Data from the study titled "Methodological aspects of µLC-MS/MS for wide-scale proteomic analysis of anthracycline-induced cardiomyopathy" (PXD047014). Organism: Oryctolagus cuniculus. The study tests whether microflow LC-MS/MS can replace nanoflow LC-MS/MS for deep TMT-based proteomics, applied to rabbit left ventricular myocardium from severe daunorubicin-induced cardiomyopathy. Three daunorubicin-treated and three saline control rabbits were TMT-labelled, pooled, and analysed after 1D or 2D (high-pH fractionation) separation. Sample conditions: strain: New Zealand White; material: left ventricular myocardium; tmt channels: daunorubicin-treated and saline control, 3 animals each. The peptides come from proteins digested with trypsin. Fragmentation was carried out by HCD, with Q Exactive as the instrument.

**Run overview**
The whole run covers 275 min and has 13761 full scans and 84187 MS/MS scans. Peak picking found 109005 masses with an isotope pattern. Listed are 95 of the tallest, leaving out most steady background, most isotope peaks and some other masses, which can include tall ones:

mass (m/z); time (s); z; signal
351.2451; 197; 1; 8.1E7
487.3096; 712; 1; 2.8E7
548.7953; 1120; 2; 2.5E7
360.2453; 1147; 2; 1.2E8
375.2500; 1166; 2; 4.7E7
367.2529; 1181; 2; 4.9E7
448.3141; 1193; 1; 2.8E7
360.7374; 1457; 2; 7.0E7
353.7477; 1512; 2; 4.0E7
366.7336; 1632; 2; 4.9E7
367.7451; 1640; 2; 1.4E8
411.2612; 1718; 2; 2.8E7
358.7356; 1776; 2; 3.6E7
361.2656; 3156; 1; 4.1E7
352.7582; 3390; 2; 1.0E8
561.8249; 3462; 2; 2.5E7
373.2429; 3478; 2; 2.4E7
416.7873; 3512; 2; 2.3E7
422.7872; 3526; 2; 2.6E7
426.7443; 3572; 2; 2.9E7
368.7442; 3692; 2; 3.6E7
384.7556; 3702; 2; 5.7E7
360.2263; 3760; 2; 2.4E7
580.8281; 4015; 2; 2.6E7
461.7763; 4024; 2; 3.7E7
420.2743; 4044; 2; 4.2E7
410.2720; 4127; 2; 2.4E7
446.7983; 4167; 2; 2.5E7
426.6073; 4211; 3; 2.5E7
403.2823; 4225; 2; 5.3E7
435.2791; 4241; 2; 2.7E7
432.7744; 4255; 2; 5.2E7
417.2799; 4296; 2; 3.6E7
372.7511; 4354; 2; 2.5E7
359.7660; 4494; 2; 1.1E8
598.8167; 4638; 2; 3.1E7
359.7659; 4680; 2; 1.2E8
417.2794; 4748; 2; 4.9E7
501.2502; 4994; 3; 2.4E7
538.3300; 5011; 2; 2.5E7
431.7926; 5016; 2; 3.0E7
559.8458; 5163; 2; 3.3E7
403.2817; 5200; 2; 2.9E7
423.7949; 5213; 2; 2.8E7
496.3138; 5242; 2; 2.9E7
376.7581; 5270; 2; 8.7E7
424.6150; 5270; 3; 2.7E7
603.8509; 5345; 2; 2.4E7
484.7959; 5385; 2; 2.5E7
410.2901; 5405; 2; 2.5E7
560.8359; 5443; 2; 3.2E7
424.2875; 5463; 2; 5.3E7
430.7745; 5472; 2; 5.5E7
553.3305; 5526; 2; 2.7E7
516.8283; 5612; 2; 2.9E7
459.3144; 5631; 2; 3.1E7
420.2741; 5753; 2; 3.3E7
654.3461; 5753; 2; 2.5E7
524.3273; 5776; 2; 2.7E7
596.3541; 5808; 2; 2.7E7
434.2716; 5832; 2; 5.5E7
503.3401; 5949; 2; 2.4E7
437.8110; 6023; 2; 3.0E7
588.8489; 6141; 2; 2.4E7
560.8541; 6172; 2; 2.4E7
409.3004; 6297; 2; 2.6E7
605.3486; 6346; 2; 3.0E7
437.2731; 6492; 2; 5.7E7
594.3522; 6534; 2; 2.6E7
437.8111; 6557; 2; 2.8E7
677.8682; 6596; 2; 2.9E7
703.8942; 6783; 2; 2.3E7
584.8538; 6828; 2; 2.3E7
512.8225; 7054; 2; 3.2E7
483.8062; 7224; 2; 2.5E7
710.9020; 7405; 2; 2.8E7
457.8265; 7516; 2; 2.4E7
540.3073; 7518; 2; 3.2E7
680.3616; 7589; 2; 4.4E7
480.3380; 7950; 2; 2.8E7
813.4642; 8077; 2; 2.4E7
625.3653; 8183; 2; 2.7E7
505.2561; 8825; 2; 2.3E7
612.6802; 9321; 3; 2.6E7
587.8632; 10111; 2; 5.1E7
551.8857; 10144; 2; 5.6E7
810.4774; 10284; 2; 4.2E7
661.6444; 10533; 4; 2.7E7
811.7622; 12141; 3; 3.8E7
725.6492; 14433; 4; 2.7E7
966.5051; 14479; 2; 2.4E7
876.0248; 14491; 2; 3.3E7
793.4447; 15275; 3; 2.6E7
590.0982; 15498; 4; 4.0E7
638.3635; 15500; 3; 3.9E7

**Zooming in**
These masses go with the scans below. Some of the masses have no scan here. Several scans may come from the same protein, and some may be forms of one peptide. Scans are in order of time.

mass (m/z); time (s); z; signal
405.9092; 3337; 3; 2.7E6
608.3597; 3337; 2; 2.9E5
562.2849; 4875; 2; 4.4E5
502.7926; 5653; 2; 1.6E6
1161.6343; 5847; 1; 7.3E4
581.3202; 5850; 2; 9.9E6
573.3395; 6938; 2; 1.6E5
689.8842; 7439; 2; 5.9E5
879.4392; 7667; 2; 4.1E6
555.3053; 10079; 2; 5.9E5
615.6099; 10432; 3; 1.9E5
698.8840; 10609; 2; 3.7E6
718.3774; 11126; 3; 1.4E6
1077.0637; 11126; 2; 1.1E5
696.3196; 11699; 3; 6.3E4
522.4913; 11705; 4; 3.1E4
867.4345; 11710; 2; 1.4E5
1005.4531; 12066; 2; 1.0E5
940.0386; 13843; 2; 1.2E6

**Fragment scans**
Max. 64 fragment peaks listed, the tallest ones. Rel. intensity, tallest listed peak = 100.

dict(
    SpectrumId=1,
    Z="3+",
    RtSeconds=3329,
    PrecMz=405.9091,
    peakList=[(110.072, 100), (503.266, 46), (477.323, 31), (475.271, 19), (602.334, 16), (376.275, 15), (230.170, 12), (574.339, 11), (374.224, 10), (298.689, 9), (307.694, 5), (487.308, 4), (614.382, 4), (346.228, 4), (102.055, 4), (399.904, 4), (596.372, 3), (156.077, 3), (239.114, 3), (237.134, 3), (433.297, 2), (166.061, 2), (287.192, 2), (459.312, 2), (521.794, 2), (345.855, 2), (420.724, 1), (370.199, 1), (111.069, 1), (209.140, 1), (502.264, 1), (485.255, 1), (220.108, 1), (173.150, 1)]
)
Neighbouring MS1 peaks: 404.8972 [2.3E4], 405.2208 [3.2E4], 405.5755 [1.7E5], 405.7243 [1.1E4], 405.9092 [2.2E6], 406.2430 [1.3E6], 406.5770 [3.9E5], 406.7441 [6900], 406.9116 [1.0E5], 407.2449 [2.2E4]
Fragment assignments:
y1 376.275
y2 477.323
y3 614.382
y3++ 307.694
b1 287.192
b2 374.224
b3 503.266
b4 602.334
b5++ 370.199
b6++ 420.724
y2-H2O 459.312
y3-H2O 596.372
y3-H2O++ 298.689
b3-H2O 485.255
a2 346.228
a3 475.271
a4 574.339
parent-H2O+++ 399.904
int VH-CO 209.140
int VH 237.134
int HT 239.114
immonium E 102.055
immonium H 110.072
intact tag 230.170
Top hit: (+229.16)-GSEVHTK(+229.16) (99%)
From: Desmin (DES, G1SEF9)

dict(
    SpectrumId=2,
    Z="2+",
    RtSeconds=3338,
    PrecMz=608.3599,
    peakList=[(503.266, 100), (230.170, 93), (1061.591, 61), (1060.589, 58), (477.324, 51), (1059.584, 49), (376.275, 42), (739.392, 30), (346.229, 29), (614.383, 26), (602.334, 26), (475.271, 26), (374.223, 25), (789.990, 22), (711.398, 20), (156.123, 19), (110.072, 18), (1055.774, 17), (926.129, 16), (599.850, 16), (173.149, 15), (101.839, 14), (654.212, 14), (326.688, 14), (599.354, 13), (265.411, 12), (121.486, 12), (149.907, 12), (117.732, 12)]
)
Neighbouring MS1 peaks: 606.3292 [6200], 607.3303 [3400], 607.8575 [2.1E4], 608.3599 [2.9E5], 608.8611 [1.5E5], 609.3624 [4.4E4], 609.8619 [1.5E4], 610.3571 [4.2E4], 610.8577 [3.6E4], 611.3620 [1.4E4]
The same neutral mass as scan 1, at another charge and at about the same time. Shared peaks include that scan's b2, b3, b4, y1, y2 and y3.
Fragment assignments:
y1 376.275
y2 477.324
y3 614.383
b2 374.223
b3 503.266
b4 602.334
b5 739.392
a2 346.229
a3 475.271
a5 711.398
parent-H2O++ 599.354
parent-NH3++ 599.850
immonium H 110.072
intact tag 230.170
Top hit: (+229.16)-GSEVHTK(+229.16) (98%)
From: Desmin (DES, G1SEF9)

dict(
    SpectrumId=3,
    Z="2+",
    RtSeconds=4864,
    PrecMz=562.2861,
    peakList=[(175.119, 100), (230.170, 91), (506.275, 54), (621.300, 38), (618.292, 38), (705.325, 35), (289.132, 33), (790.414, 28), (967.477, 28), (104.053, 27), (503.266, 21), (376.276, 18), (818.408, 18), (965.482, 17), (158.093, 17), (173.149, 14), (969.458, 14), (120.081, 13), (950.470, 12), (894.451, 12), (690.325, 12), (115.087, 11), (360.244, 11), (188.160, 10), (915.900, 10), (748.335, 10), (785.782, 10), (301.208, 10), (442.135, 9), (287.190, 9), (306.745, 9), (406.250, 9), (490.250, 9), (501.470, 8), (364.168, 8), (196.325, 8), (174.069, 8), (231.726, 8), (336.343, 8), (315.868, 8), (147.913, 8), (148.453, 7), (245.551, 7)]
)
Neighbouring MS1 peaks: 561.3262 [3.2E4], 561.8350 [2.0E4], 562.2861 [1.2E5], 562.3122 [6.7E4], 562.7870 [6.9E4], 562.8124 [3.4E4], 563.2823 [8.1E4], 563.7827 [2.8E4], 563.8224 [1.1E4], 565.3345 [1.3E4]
Fragment assignments:
y1 175.119
y4 506.275
y5 621.300
b1 287.190
b3 503.266
b4 618.292
b5 705.325
b6 818.408
y1-NH3 158.093
y2-NH3 289.132
a2 360.244
a6 790.414
immonium M 104.053
intact tag 230.170
Top hit: (+229.16)-GTN(+0.98)DSLMR (99%)
From: Desmin (DES, G1SEF9)

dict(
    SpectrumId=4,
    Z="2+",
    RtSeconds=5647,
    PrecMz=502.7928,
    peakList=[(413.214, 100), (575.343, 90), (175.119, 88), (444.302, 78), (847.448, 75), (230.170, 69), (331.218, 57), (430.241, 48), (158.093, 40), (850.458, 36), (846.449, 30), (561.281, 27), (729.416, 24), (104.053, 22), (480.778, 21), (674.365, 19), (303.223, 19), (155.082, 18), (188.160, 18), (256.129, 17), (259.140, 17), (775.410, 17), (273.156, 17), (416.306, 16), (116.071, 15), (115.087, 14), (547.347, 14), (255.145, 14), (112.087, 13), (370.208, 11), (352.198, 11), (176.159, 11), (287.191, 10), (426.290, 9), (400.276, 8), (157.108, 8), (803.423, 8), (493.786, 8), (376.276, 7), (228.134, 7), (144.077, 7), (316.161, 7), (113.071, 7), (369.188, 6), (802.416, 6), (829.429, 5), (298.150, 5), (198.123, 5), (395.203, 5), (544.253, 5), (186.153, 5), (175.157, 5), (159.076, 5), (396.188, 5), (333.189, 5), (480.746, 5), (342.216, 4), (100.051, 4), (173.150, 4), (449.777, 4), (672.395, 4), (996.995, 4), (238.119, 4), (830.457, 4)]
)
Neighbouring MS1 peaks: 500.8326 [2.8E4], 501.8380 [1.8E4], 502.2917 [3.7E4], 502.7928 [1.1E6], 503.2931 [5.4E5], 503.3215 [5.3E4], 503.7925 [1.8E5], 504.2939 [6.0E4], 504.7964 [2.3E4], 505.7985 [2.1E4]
Fragment assignments:
y1 175.119
y3 333.189
y4 430.241
y5 561.281
y6 674.365
b1 331.218
b2 444.302
b3 575.343
b4 672.395
b5 729.416
b6 830.457
y1-H2O 157.108
y1-NH3 158.093
y2-NH3 259.140
y3-NH3 316.161
y4-NH3 413.214
y5-NH3 544.253
b2-H2O 426.290
a1 303.223
a2 416.306
a3 547.347
parent-H2O++ 493.786
int PG 155.082
int GT 159.076
int PGT-H2O 238.119
int PGT 256.129
immonium M 104.053
immonium R-NH3 112.087
intact tag 230.170
Top hit: (+229.16)-TIMPGTR (95%)
From: Four and a half LIM domains 2 (FHL2, G1SU66)

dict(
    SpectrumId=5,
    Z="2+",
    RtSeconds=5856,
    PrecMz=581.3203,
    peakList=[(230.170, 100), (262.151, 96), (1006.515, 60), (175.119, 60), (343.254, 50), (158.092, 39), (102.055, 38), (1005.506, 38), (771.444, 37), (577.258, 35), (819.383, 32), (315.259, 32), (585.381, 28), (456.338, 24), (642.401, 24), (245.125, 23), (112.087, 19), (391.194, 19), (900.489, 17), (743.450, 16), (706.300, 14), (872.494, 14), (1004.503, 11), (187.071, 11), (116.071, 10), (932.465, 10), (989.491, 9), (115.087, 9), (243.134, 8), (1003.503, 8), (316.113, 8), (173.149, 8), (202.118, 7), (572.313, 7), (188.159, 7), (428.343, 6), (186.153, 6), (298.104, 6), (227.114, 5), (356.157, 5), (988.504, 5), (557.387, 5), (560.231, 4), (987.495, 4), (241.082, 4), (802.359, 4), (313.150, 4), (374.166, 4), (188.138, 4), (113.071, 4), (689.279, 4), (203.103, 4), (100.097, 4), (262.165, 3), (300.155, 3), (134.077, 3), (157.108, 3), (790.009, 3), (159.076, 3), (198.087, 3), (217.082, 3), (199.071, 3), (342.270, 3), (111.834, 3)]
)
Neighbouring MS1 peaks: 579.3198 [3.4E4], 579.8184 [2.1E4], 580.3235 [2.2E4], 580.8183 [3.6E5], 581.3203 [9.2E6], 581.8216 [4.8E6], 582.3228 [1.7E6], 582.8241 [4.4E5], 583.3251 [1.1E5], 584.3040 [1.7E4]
Fragment assignments:
y1 175.119
y2 262.151
y3 391.194
y5 577.258
y6 706.300
y7 819.383
b1 343.254
b2 456.338
b3 585.381
b4 642.401
b5 771.444
b6 900.489
y1-H2O 157.108
y1-NH3 158.092
y2-NH3 245.125
y3-NH3 374.166
y5-NH3 560.231
y6-NH3 689.279
y7-NH3 802.359
a1 315.259
a2 428.343
a3 557.387
a5 743.450
a6 872.494
parent-H2O++ 572.313
int EG-CO 159.076
int EG 187.071
int ES-H2O 199.071
int ES 217.082
int LE 243.134
int EGE-H2O 298.104
int LEG 300.155
int EGE 316.113
immonium E 102.055
immonium R-NH3 112.087
intact tag 230.170
Top hit: (+229.16)-LLEGEESR (99%)
From: Desmin (DES, G1SEF9)

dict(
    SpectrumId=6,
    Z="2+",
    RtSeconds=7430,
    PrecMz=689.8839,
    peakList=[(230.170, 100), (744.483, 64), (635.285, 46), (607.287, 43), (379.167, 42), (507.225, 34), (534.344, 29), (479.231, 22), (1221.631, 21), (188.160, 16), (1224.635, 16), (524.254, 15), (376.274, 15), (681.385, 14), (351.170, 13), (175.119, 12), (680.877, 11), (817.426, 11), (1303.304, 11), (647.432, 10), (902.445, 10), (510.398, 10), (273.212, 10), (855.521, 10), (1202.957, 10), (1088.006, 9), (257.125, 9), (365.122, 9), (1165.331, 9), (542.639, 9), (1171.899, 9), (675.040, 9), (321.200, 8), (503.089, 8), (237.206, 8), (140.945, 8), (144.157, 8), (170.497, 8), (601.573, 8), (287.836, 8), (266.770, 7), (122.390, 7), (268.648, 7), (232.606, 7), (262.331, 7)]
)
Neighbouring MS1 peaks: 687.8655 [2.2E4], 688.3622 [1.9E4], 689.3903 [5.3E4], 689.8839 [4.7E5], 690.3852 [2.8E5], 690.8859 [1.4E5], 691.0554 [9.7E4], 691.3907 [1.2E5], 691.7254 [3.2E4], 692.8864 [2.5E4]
Fragment assignments:
y1 376.274
y3 534.344
y4 647.432
y5 744.483
b1 379.167
b2 507.225
b3 635.285
b6 902.445
y6-NH3 855.521
a1 351.170
a2 479.231
a3 607.287
parent-H2O++ 680.877
int QQ 257.125
intact tag 230.170
parent-H2O++ M+1 681.385
Top hit: (+229.16)-C(+45.99)QQPIGTK(+229.16) (99%)
From: Four and a half LIM domains 2 (FHL2, G1SU66)

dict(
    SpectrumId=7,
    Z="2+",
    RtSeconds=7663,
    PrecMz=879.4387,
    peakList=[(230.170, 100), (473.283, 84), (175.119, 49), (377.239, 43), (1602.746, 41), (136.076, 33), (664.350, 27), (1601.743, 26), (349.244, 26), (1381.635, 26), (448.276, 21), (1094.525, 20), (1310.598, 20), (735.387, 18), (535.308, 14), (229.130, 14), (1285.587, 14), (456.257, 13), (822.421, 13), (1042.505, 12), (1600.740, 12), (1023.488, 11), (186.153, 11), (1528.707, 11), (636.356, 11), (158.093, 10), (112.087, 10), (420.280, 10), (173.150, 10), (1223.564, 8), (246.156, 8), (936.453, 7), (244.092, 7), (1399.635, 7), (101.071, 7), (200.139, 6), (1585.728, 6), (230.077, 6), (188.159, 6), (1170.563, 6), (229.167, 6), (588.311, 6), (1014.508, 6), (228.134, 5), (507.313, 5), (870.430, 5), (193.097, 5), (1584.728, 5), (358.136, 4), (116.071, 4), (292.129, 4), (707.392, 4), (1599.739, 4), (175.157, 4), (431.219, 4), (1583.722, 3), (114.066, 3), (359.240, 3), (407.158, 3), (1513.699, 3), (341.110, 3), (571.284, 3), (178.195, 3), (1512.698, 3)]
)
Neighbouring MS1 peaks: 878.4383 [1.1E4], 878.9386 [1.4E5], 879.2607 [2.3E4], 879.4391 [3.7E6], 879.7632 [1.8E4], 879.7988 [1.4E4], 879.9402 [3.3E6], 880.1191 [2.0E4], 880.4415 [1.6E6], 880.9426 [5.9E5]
Fragment assignments:
y1 175.119
y2 246.156
y3 359.240
y4 473.283
y5 588.311
y8 936.453
y9 1023.488
y10 1094.525
y11 1223.564
y12 1310.598
y13 1381.635
b1 377.239
b2 448.276
b3 535.308
b4 664.350
b5 735.387
b6 822.421
b8 1042.505
b9 1170.563
b10 1285.587
b11 1399.635
y1-NH3 158.093
y2-NH3 229.130
y4-NH3 456.257
y5-NH3 571.284
y7-H2O++ 431.219
a1 349.244
a2 420.280
a3 507.313
a4 636.356
a5 707.392
a8 1014.508
parent-H2O++ 870.430
int NI-CO 200.139
int NI 228.134
int DN 230.077
int QD 244.092
int YQ 292.129
int QDN 358.136
int YQD 407.158
immonium Q 101.071
immonium R-NH3 112.087
immonium Y 136.076
intact tag 230.170
Top hit: (+229.16)-FASEASGYQDNIAR (99%)
From: Desmin (DES, G1SEF9)

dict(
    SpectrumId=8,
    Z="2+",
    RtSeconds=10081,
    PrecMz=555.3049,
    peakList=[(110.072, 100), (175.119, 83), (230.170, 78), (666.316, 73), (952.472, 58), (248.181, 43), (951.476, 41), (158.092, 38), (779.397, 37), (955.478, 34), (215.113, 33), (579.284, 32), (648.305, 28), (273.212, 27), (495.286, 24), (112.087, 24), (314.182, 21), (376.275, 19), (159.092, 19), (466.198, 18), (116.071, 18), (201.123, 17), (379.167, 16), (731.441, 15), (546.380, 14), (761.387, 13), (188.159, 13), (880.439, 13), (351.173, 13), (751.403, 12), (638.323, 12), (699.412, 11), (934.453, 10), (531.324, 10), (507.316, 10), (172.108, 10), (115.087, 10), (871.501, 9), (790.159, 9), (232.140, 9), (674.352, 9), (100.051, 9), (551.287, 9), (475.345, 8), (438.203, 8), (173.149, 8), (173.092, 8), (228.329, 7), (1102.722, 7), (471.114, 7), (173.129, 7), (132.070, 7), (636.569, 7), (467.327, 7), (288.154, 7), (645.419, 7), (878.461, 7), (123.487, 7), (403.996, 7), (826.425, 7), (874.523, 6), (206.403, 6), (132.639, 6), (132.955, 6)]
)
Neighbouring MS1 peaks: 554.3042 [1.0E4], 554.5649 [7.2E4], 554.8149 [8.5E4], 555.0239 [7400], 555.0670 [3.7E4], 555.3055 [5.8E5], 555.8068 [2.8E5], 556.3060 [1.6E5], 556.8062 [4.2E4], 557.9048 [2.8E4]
Fragment assignments:
y1 175.119
y2 232.140
y5 531.324
y7 731.441
b1 379.167
b2 466.198
b3 579.284
b4 666.316
b5 779.397
b6 878.461
y1-NH3 158.092
y2-NH3 215.113
y3-NH3 314.182
b4-H2O 648.305
b5-H2O 761.387
a1 351.173
a2 438.203
a3 551.287
a4 638.323
a5 751.403
int SLS 288.154
immonium R-NH3 112.087
intact tag 230.170
Top hit: (+229.16)-C(+45.99)SLSLVGR (99%)
From: Four and a half LIM domains 2 (FHL2, G1SU66)

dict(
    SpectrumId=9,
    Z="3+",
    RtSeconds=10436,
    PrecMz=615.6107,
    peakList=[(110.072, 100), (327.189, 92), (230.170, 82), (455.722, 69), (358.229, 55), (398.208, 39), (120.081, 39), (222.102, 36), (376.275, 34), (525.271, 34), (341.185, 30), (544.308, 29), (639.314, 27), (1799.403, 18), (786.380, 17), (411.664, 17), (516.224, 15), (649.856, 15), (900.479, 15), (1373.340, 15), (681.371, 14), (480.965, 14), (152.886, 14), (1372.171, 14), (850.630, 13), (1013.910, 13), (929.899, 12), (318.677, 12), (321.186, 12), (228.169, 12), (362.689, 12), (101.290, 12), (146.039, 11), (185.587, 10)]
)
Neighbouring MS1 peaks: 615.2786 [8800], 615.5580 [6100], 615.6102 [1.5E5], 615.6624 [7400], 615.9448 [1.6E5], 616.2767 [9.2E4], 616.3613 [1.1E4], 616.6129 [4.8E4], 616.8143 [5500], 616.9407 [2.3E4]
Fragment assignments:
y1 376.275
y2 525.271
y3 639.314
y4 786.380
b1 358.229
b2 544.308
b3 681.371
b3++ 341.185
b4++ 398.208
b5++ 455.722
immonium H 110.072
immonium F 120.081
intact tag 230.170
Top hit: (+229.16)-QWHNDC(+45.99)FNC(+45.99)K(+229.16) (99%)
From: Four and a half LIM domains 2 (FHL2, G1SU66)

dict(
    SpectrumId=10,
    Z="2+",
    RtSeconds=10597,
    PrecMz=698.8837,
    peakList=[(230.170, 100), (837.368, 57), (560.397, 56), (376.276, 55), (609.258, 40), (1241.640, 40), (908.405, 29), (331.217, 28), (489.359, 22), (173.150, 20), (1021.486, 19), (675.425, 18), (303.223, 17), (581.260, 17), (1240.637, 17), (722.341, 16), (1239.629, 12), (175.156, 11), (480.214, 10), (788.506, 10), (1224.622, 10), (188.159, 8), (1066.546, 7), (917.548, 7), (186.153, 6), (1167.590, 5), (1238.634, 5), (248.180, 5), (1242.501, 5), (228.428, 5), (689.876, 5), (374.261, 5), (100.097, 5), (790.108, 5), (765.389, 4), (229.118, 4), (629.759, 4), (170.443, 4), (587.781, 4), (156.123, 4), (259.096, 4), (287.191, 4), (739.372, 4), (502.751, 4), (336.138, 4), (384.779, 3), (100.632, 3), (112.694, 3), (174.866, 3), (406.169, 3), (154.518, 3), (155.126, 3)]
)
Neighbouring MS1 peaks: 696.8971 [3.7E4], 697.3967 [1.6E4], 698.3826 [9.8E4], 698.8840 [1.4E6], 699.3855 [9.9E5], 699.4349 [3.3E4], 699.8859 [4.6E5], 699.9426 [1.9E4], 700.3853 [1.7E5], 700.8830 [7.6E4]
Fragment assignments:
y1 376.276
y2 489.359
y3 560.397
y4 675.425
y5 788.506
y6 917.548
y7 1066.546
b1 331.217
b2 480.214
b3 609.258
b4 722.341
b5 837.368
b6 908.405
b7 1021.486
a1 303.223
a3 581.260
parent-H2O++ 689.876
int ID 229.118
intact tag 230.170
Top hit: (+229.16)-TC(+45.99)EIDALK(+229.16) (99%)
From: Desmin (DES, G1SEF9)

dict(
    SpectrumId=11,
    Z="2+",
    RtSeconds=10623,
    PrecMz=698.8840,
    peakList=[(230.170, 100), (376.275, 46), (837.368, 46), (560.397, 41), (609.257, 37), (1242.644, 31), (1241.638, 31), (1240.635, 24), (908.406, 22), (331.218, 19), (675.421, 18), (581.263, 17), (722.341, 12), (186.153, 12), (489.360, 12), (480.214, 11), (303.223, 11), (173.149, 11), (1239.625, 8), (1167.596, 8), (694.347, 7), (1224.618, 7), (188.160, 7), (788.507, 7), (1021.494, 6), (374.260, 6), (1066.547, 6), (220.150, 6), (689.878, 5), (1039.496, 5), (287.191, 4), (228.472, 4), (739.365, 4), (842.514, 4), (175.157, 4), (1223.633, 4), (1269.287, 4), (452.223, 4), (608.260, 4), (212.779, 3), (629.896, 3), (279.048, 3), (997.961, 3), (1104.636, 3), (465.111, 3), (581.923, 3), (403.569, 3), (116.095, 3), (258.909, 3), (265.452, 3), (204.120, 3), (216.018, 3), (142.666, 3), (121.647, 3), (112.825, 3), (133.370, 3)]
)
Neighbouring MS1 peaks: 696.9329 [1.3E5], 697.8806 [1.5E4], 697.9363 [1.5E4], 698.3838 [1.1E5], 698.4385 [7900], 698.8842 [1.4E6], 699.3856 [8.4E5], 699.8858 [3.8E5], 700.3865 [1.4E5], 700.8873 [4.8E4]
The same precursor as scan 10 and at about the same time. Recurring here: that scan's b6, b7, y1, y2, y3, y4, y5 and y7.
Fragment assignments:
y1 376.275
y2 489.360
y3 560.397
y4 675.421
y5 788.507
y7 1066.547
b1 331.218
b2 480.214
b3 609.257
b4 722.341
b5 837.368
b6 908.406
b7 1021.494
a1 303.223
a2 452.223
a3 581.263
a4 694.347
parent-H2O++ 689.878
int C(+45.99)E 279.048
intact tag 230.170
Top hit: (+229.16)-TC(+45.99)EIDALK(+229.16) (99%)
From: Desmin (DES, G1SEF9)

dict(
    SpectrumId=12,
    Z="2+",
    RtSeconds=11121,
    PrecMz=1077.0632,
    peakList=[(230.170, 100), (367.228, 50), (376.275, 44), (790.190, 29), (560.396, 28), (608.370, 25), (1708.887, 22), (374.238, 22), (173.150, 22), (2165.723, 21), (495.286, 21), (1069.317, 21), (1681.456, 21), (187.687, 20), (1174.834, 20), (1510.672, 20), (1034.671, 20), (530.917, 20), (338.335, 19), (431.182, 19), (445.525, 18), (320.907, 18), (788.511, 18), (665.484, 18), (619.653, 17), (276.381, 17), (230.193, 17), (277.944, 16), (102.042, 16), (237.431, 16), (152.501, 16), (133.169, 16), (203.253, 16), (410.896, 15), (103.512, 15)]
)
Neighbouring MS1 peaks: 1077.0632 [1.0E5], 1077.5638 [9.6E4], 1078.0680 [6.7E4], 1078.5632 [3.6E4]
Against scan 11, the neutral mass is about 756.36 Da heavier. Shared peaks include scan 11's y1, y3 and y5.
Fragment assignments:
y1 376.275
y3 560.396
y5 788.511
b1 367.228
b2 495.286
b3 608.370
intact tag 230.170
Top hit: (+229.16)-HQIQSYTC(+45.99)EIDALK(+229.16) (90%)
From: Desmin (DES, G1SEF9)

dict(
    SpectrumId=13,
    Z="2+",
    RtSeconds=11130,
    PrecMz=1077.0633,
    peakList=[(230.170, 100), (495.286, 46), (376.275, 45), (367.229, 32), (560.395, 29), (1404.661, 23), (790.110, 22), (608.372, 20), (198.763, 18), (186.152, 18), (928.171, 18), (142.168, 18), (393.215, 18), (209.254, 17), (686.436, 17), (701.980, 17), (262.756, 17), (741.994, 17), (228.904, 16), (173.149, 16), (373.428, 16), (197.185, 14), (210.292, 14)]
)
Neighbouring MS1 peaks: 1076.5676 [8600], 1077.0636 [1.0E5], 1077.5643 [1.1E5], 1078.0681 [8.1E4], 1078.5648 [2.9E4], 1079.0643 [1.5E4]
Same precursor as scan 12 and at about the same time. The peaks in common include that scan's b1, b2, b3, y1 and y3.
Fragment assignments:
y1 376.275
y3 560.395
b1 367.229
b2 495.286
b3 608.372
intact tag 230.170
Top hit: (+229.16)-HQIQSYTC(+45.99)EIDALK(+229.16) (90%)
From: Desmin (DES, G1SEF9)

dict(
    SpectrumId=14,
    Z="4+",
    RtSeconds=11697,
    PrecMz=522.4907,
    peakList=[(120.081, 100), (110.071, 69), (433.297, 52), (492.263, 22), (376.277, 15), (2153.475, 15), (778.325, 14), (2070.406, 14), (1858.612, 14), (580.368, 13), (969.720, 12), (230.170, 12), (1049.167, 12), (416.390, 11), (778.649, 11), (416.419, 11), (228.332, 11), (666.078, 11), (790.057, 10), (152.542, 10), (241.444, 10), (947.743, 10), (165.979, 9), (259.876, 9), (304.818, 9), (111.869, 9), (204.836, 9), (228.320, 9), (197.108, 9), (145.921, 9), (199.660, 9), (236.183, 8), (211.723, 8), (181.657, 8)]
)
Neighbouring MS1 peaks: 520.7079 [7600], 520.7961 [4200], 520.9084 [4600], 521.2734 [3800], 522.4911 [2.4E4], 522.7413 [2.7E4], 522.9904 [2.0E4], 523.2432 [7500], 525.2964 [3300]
Fragment assignments:
y1 376.277
y2 433.297
y3 580.368
b2 492.263
b4 778.325
immonium H 110.071
immonium F 120.081
intact tag 230.170
Top hit: (+229.16)-FDC(+45.99)HHC(+45.99)NESLFGK(+229.16) (90%)
From: Four and a half LIM domains 2 (FHL2, G1SU66)

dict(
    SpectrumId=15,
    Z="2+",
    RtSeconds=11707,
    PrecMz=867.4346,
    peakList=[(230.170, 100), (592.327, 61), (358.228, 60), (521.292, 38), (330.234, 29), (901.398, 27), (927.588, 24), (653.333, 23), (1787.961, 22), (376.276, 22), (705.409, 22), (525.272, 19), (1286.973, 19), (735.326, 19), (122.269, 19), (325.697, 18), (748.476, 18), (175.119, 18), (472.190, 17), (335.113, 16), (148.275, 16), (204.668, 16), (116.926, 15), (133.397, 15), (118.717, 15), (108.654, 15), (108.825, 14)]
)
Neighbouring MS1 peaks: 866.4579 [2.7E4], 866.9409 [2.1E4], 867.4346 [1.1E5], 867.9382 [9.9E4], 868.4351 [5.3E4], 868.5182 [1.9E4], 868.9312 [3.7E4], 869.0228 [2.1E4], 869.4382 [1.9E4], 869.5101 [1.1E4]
Fragment assignments:
y1 376.276
y2 525.272
y3 653.333
y5 901.398
b1 358.228
b2 521.292
b3 592.327
b4 705.409
a1 330.234
intact tag 230.170
Top hit: (+229.16)-QYALQC(+45.99)VQC(+45.99)K(+229.16) (99%)
From: Four and a half LIM domains 2 (FHL2, G1SU66)

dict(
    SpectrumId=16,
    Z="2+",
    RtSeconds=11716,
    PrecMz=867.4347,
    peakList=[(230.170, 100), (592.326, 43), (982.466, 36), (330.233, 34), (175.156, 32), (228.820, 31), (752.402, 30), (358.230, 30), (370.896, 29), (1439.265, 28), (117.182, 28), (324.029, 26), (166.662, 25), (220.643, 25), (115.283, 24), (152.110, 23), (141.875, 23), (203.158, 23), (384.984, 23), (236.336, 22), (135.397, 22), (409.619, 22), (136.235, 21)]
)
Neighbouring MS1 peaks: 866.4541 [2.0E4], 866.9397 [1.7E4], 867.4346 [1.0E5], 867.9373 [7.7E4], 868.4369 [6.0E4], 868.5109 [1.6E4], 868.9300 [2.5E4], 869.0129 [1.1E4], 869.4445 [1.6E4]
Fragment assignments:
y4 752.402
b1 358.230
b3 592.326
b6 982.466
a1 330.233
intact tag 230.170
Top hit: (+229.16)-QYALQC(+45.99)VQC(+45.99)K(+229.16) (90%)
From: Four and a half LIM domains 2 (FHL2, G1SU66)

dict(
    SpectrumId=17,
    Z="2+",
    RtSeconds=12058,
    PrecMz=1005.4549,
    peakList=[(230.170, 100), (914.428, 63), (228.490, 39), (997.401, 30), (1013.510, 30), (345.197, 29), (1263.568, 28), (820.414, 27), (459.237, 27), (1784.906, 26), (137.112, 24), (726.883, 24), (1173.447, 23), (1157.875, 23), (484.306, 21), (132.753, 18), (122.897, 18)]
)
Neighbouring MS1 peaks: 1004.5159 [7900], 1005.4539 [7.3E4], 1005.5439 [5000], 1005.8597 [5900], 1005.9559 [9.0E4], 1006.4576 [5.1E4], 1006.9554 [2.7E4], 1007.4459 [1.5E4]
Fragment assignments:
y5 914.428
y6 1013.510
b1 345.197
b2 459.237
b6 997.401
intact tag 230.170
Top hit: (+229.16)-DNQNFC(+45.99)VPC(+45.99)YEK(+229.16) (90%)
From: Four and a half LIM domains 2 (FHL2, G1SU66)

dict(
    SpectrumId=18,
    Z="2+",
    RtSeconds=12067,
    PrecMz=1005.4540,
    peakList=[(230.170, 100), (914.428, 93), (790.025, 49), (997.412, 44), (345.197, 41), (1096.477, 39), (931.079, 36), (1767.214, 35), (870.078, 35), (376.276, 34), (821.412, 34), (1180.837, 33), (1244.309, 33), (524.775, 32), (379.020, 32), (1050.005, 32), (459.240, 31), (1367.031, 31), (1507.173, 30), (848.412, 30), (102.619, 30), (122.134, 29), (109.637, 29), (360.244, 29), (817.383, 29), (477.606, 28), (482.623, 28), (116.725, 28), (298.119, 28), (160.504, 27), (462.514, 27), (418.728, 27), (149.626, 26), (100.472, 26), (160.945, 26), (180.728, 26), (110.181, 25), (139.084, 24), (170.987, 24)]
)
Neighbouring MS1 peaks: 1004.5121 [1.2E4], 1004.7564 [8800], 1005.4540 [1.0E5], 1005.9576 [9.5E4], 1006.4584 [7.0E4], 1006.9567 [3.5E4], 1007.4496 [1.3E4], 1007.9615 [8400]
Same precursor as scan 17 and at about the same time. Recurring here: scan 17's b1, b2, b6 and y5.
Fragment assignments:
y1 376.276
y4 817.383
y5 914.428
b1 345.197
b2 459.240
b5 848.412
b6 997.412
b7 1096.477
intact tag 230.170
Top hit: (+229.16)-DNQNFC(+45.99)VPC(+45.99)YEK(+229.16) (99%)
From: Four and a half LIM domains 2 (FHL2, G1SU66)

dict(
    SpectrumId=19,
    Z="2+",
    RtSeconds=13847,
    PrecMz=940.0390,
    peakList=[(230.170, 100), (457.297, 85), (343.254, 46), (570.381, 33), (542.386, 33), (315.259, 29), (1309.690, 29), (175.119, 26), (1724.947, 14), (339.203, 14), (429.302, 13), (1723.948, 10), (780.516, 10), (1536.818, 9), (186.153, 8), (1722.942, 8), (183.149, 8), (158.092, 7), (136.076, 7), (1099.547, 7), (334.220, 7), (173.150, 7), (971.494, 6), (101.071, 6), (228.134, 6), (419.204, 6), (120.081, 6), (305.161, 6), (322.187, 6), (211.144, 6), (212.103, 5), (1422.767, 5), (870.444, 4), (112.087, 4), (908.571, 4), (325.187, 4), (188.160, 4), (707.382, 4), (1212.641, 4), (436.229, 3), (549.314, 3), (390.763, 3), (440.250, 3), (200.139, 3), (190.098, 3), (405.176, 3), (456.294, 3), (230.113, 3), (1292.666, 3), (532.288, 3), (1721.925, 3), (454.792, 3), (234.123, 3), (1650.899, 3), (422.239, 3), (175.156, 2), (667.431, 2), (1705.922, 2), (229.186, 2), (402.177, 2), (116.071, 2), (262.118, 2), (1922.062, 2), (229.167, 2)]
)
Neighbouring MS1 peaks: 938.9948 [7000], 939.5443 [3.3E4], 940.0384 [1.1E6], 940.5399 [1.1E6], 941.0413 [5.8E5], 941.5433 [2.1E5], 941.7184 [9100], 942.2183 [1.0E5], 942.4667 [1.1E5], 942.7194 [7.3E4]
Fragment assignments:
y1 175.119
y2 322.187
y3 436.229
y4 549.314
y6 707.382
y7 870.444
y8 971.494
y9 1099.547
y10 1212.641
y11 1309.690
y12 1422.767
y13 1536.818
b1 343.254
b2 457.297
b3 570.381
b4 667.431
b5 780.516
b6 908.571
y1-NH3 158.092
y2-NH3 305.161
y3-NH3 419.204
y4-NH3 532.288
y11-NH3 1292.666
a1 315.259
a2 429.302
a3 542.386
int LP-CO 183.149
int NL-CO 200.139
int LP 211.144
int QT-H2O 212.103
int NL 228.134
int QT 230.113
int NF-CO 234.123
int NF 262.118
int NLP 325.187
int PIQ 339.203
int PIQT 440.250
immonium Q 101.071
immonium R-NH3 112.087
immonium F 120.081
immonium Y 136.076
intact tag 230.170
Top hit: (+229.16)-INLPIQTYSALNFR (99%)
From: Desmin (DES, G1SEF9)

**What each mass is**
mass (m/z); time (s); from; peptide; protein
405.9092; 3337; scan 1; (+229.16)-GSEVHTK(+229.16); DES
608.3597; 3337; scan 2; (+229.16)-GSEVHTK(+229.16); DES
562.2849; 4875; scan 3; (+229.16)-GTN(+0.98)DSLMR; DES
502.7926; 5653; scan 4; (+229.16)-TIMPGTR; FHL2
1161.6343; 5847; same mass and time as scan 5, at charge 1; (+229.16)-LLEGEESR; DES
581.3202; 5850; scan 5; (+229.16)-LLEGEESR; DES
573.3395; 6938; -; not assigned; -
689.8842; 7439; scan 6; (+229.16)-C(+45.99)QQPIGTK(+229.16); FHL2
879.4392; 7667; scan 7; (+229.16)-FASEASGYQDNIAR; DES
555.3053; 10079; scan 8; (+229.16)-C(+45.99)SLSLVGR; FHL2
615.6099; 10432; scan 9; (+229.16)-QWHNDC(+45.99)FNC(+45.99)K(+229.16); FHL2
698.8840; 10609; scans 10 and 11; (+229.16)-TC(+45.99)EIDALK(+229.16); DES
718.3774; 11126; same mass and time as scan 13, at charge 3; (+229.16)-HQIQSYTC(+45.99)EIDALK(+229.16); DES
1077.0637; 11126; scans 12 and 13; (+229.16)-HQIQSYTC(+45.99)EIDALK(+229.16); DES
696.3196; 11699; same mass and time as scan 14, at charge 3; (+229.16)-FDC(+45.99)HHC(+45.99)NESLFGK(+229.16); FHL2
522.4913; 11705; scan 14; (+229.16)-FDC(+45.99)HHC(+45.99)NESLFGK(+229.16); FHL2
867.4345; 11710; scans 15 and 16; (+229.16)-QYALQC(+45.99)VQC(+45.99)K(+229.16); FHL2
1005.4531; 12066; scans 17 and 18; (+229.16)-DNQNFC(+45.99)VPC(+45.99)YEK(+229.16); FHL2
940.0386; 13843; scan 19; (+229.16)-INLPIQTYSALNFR; DES

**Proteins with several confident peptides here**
- Scans 1, 2, 3, 5, 7, 10, 11, 12, 13 and 19: 7 peptides of Desmin (DES, G1SEF9). These scans cover residues 369-390, 399-412, 451-472 and 480-486 of its 513 residues.
- Scans 4, 6, 8, 9, 14, 15, 16, 17 and 18: 7 peptides of Four and a half LIM domains 2 (FHL2, G1SU66). These scans cover residues 5-17, 107-113, 132-139, 145-166, 243-252 and 254-261 of its 279 residues.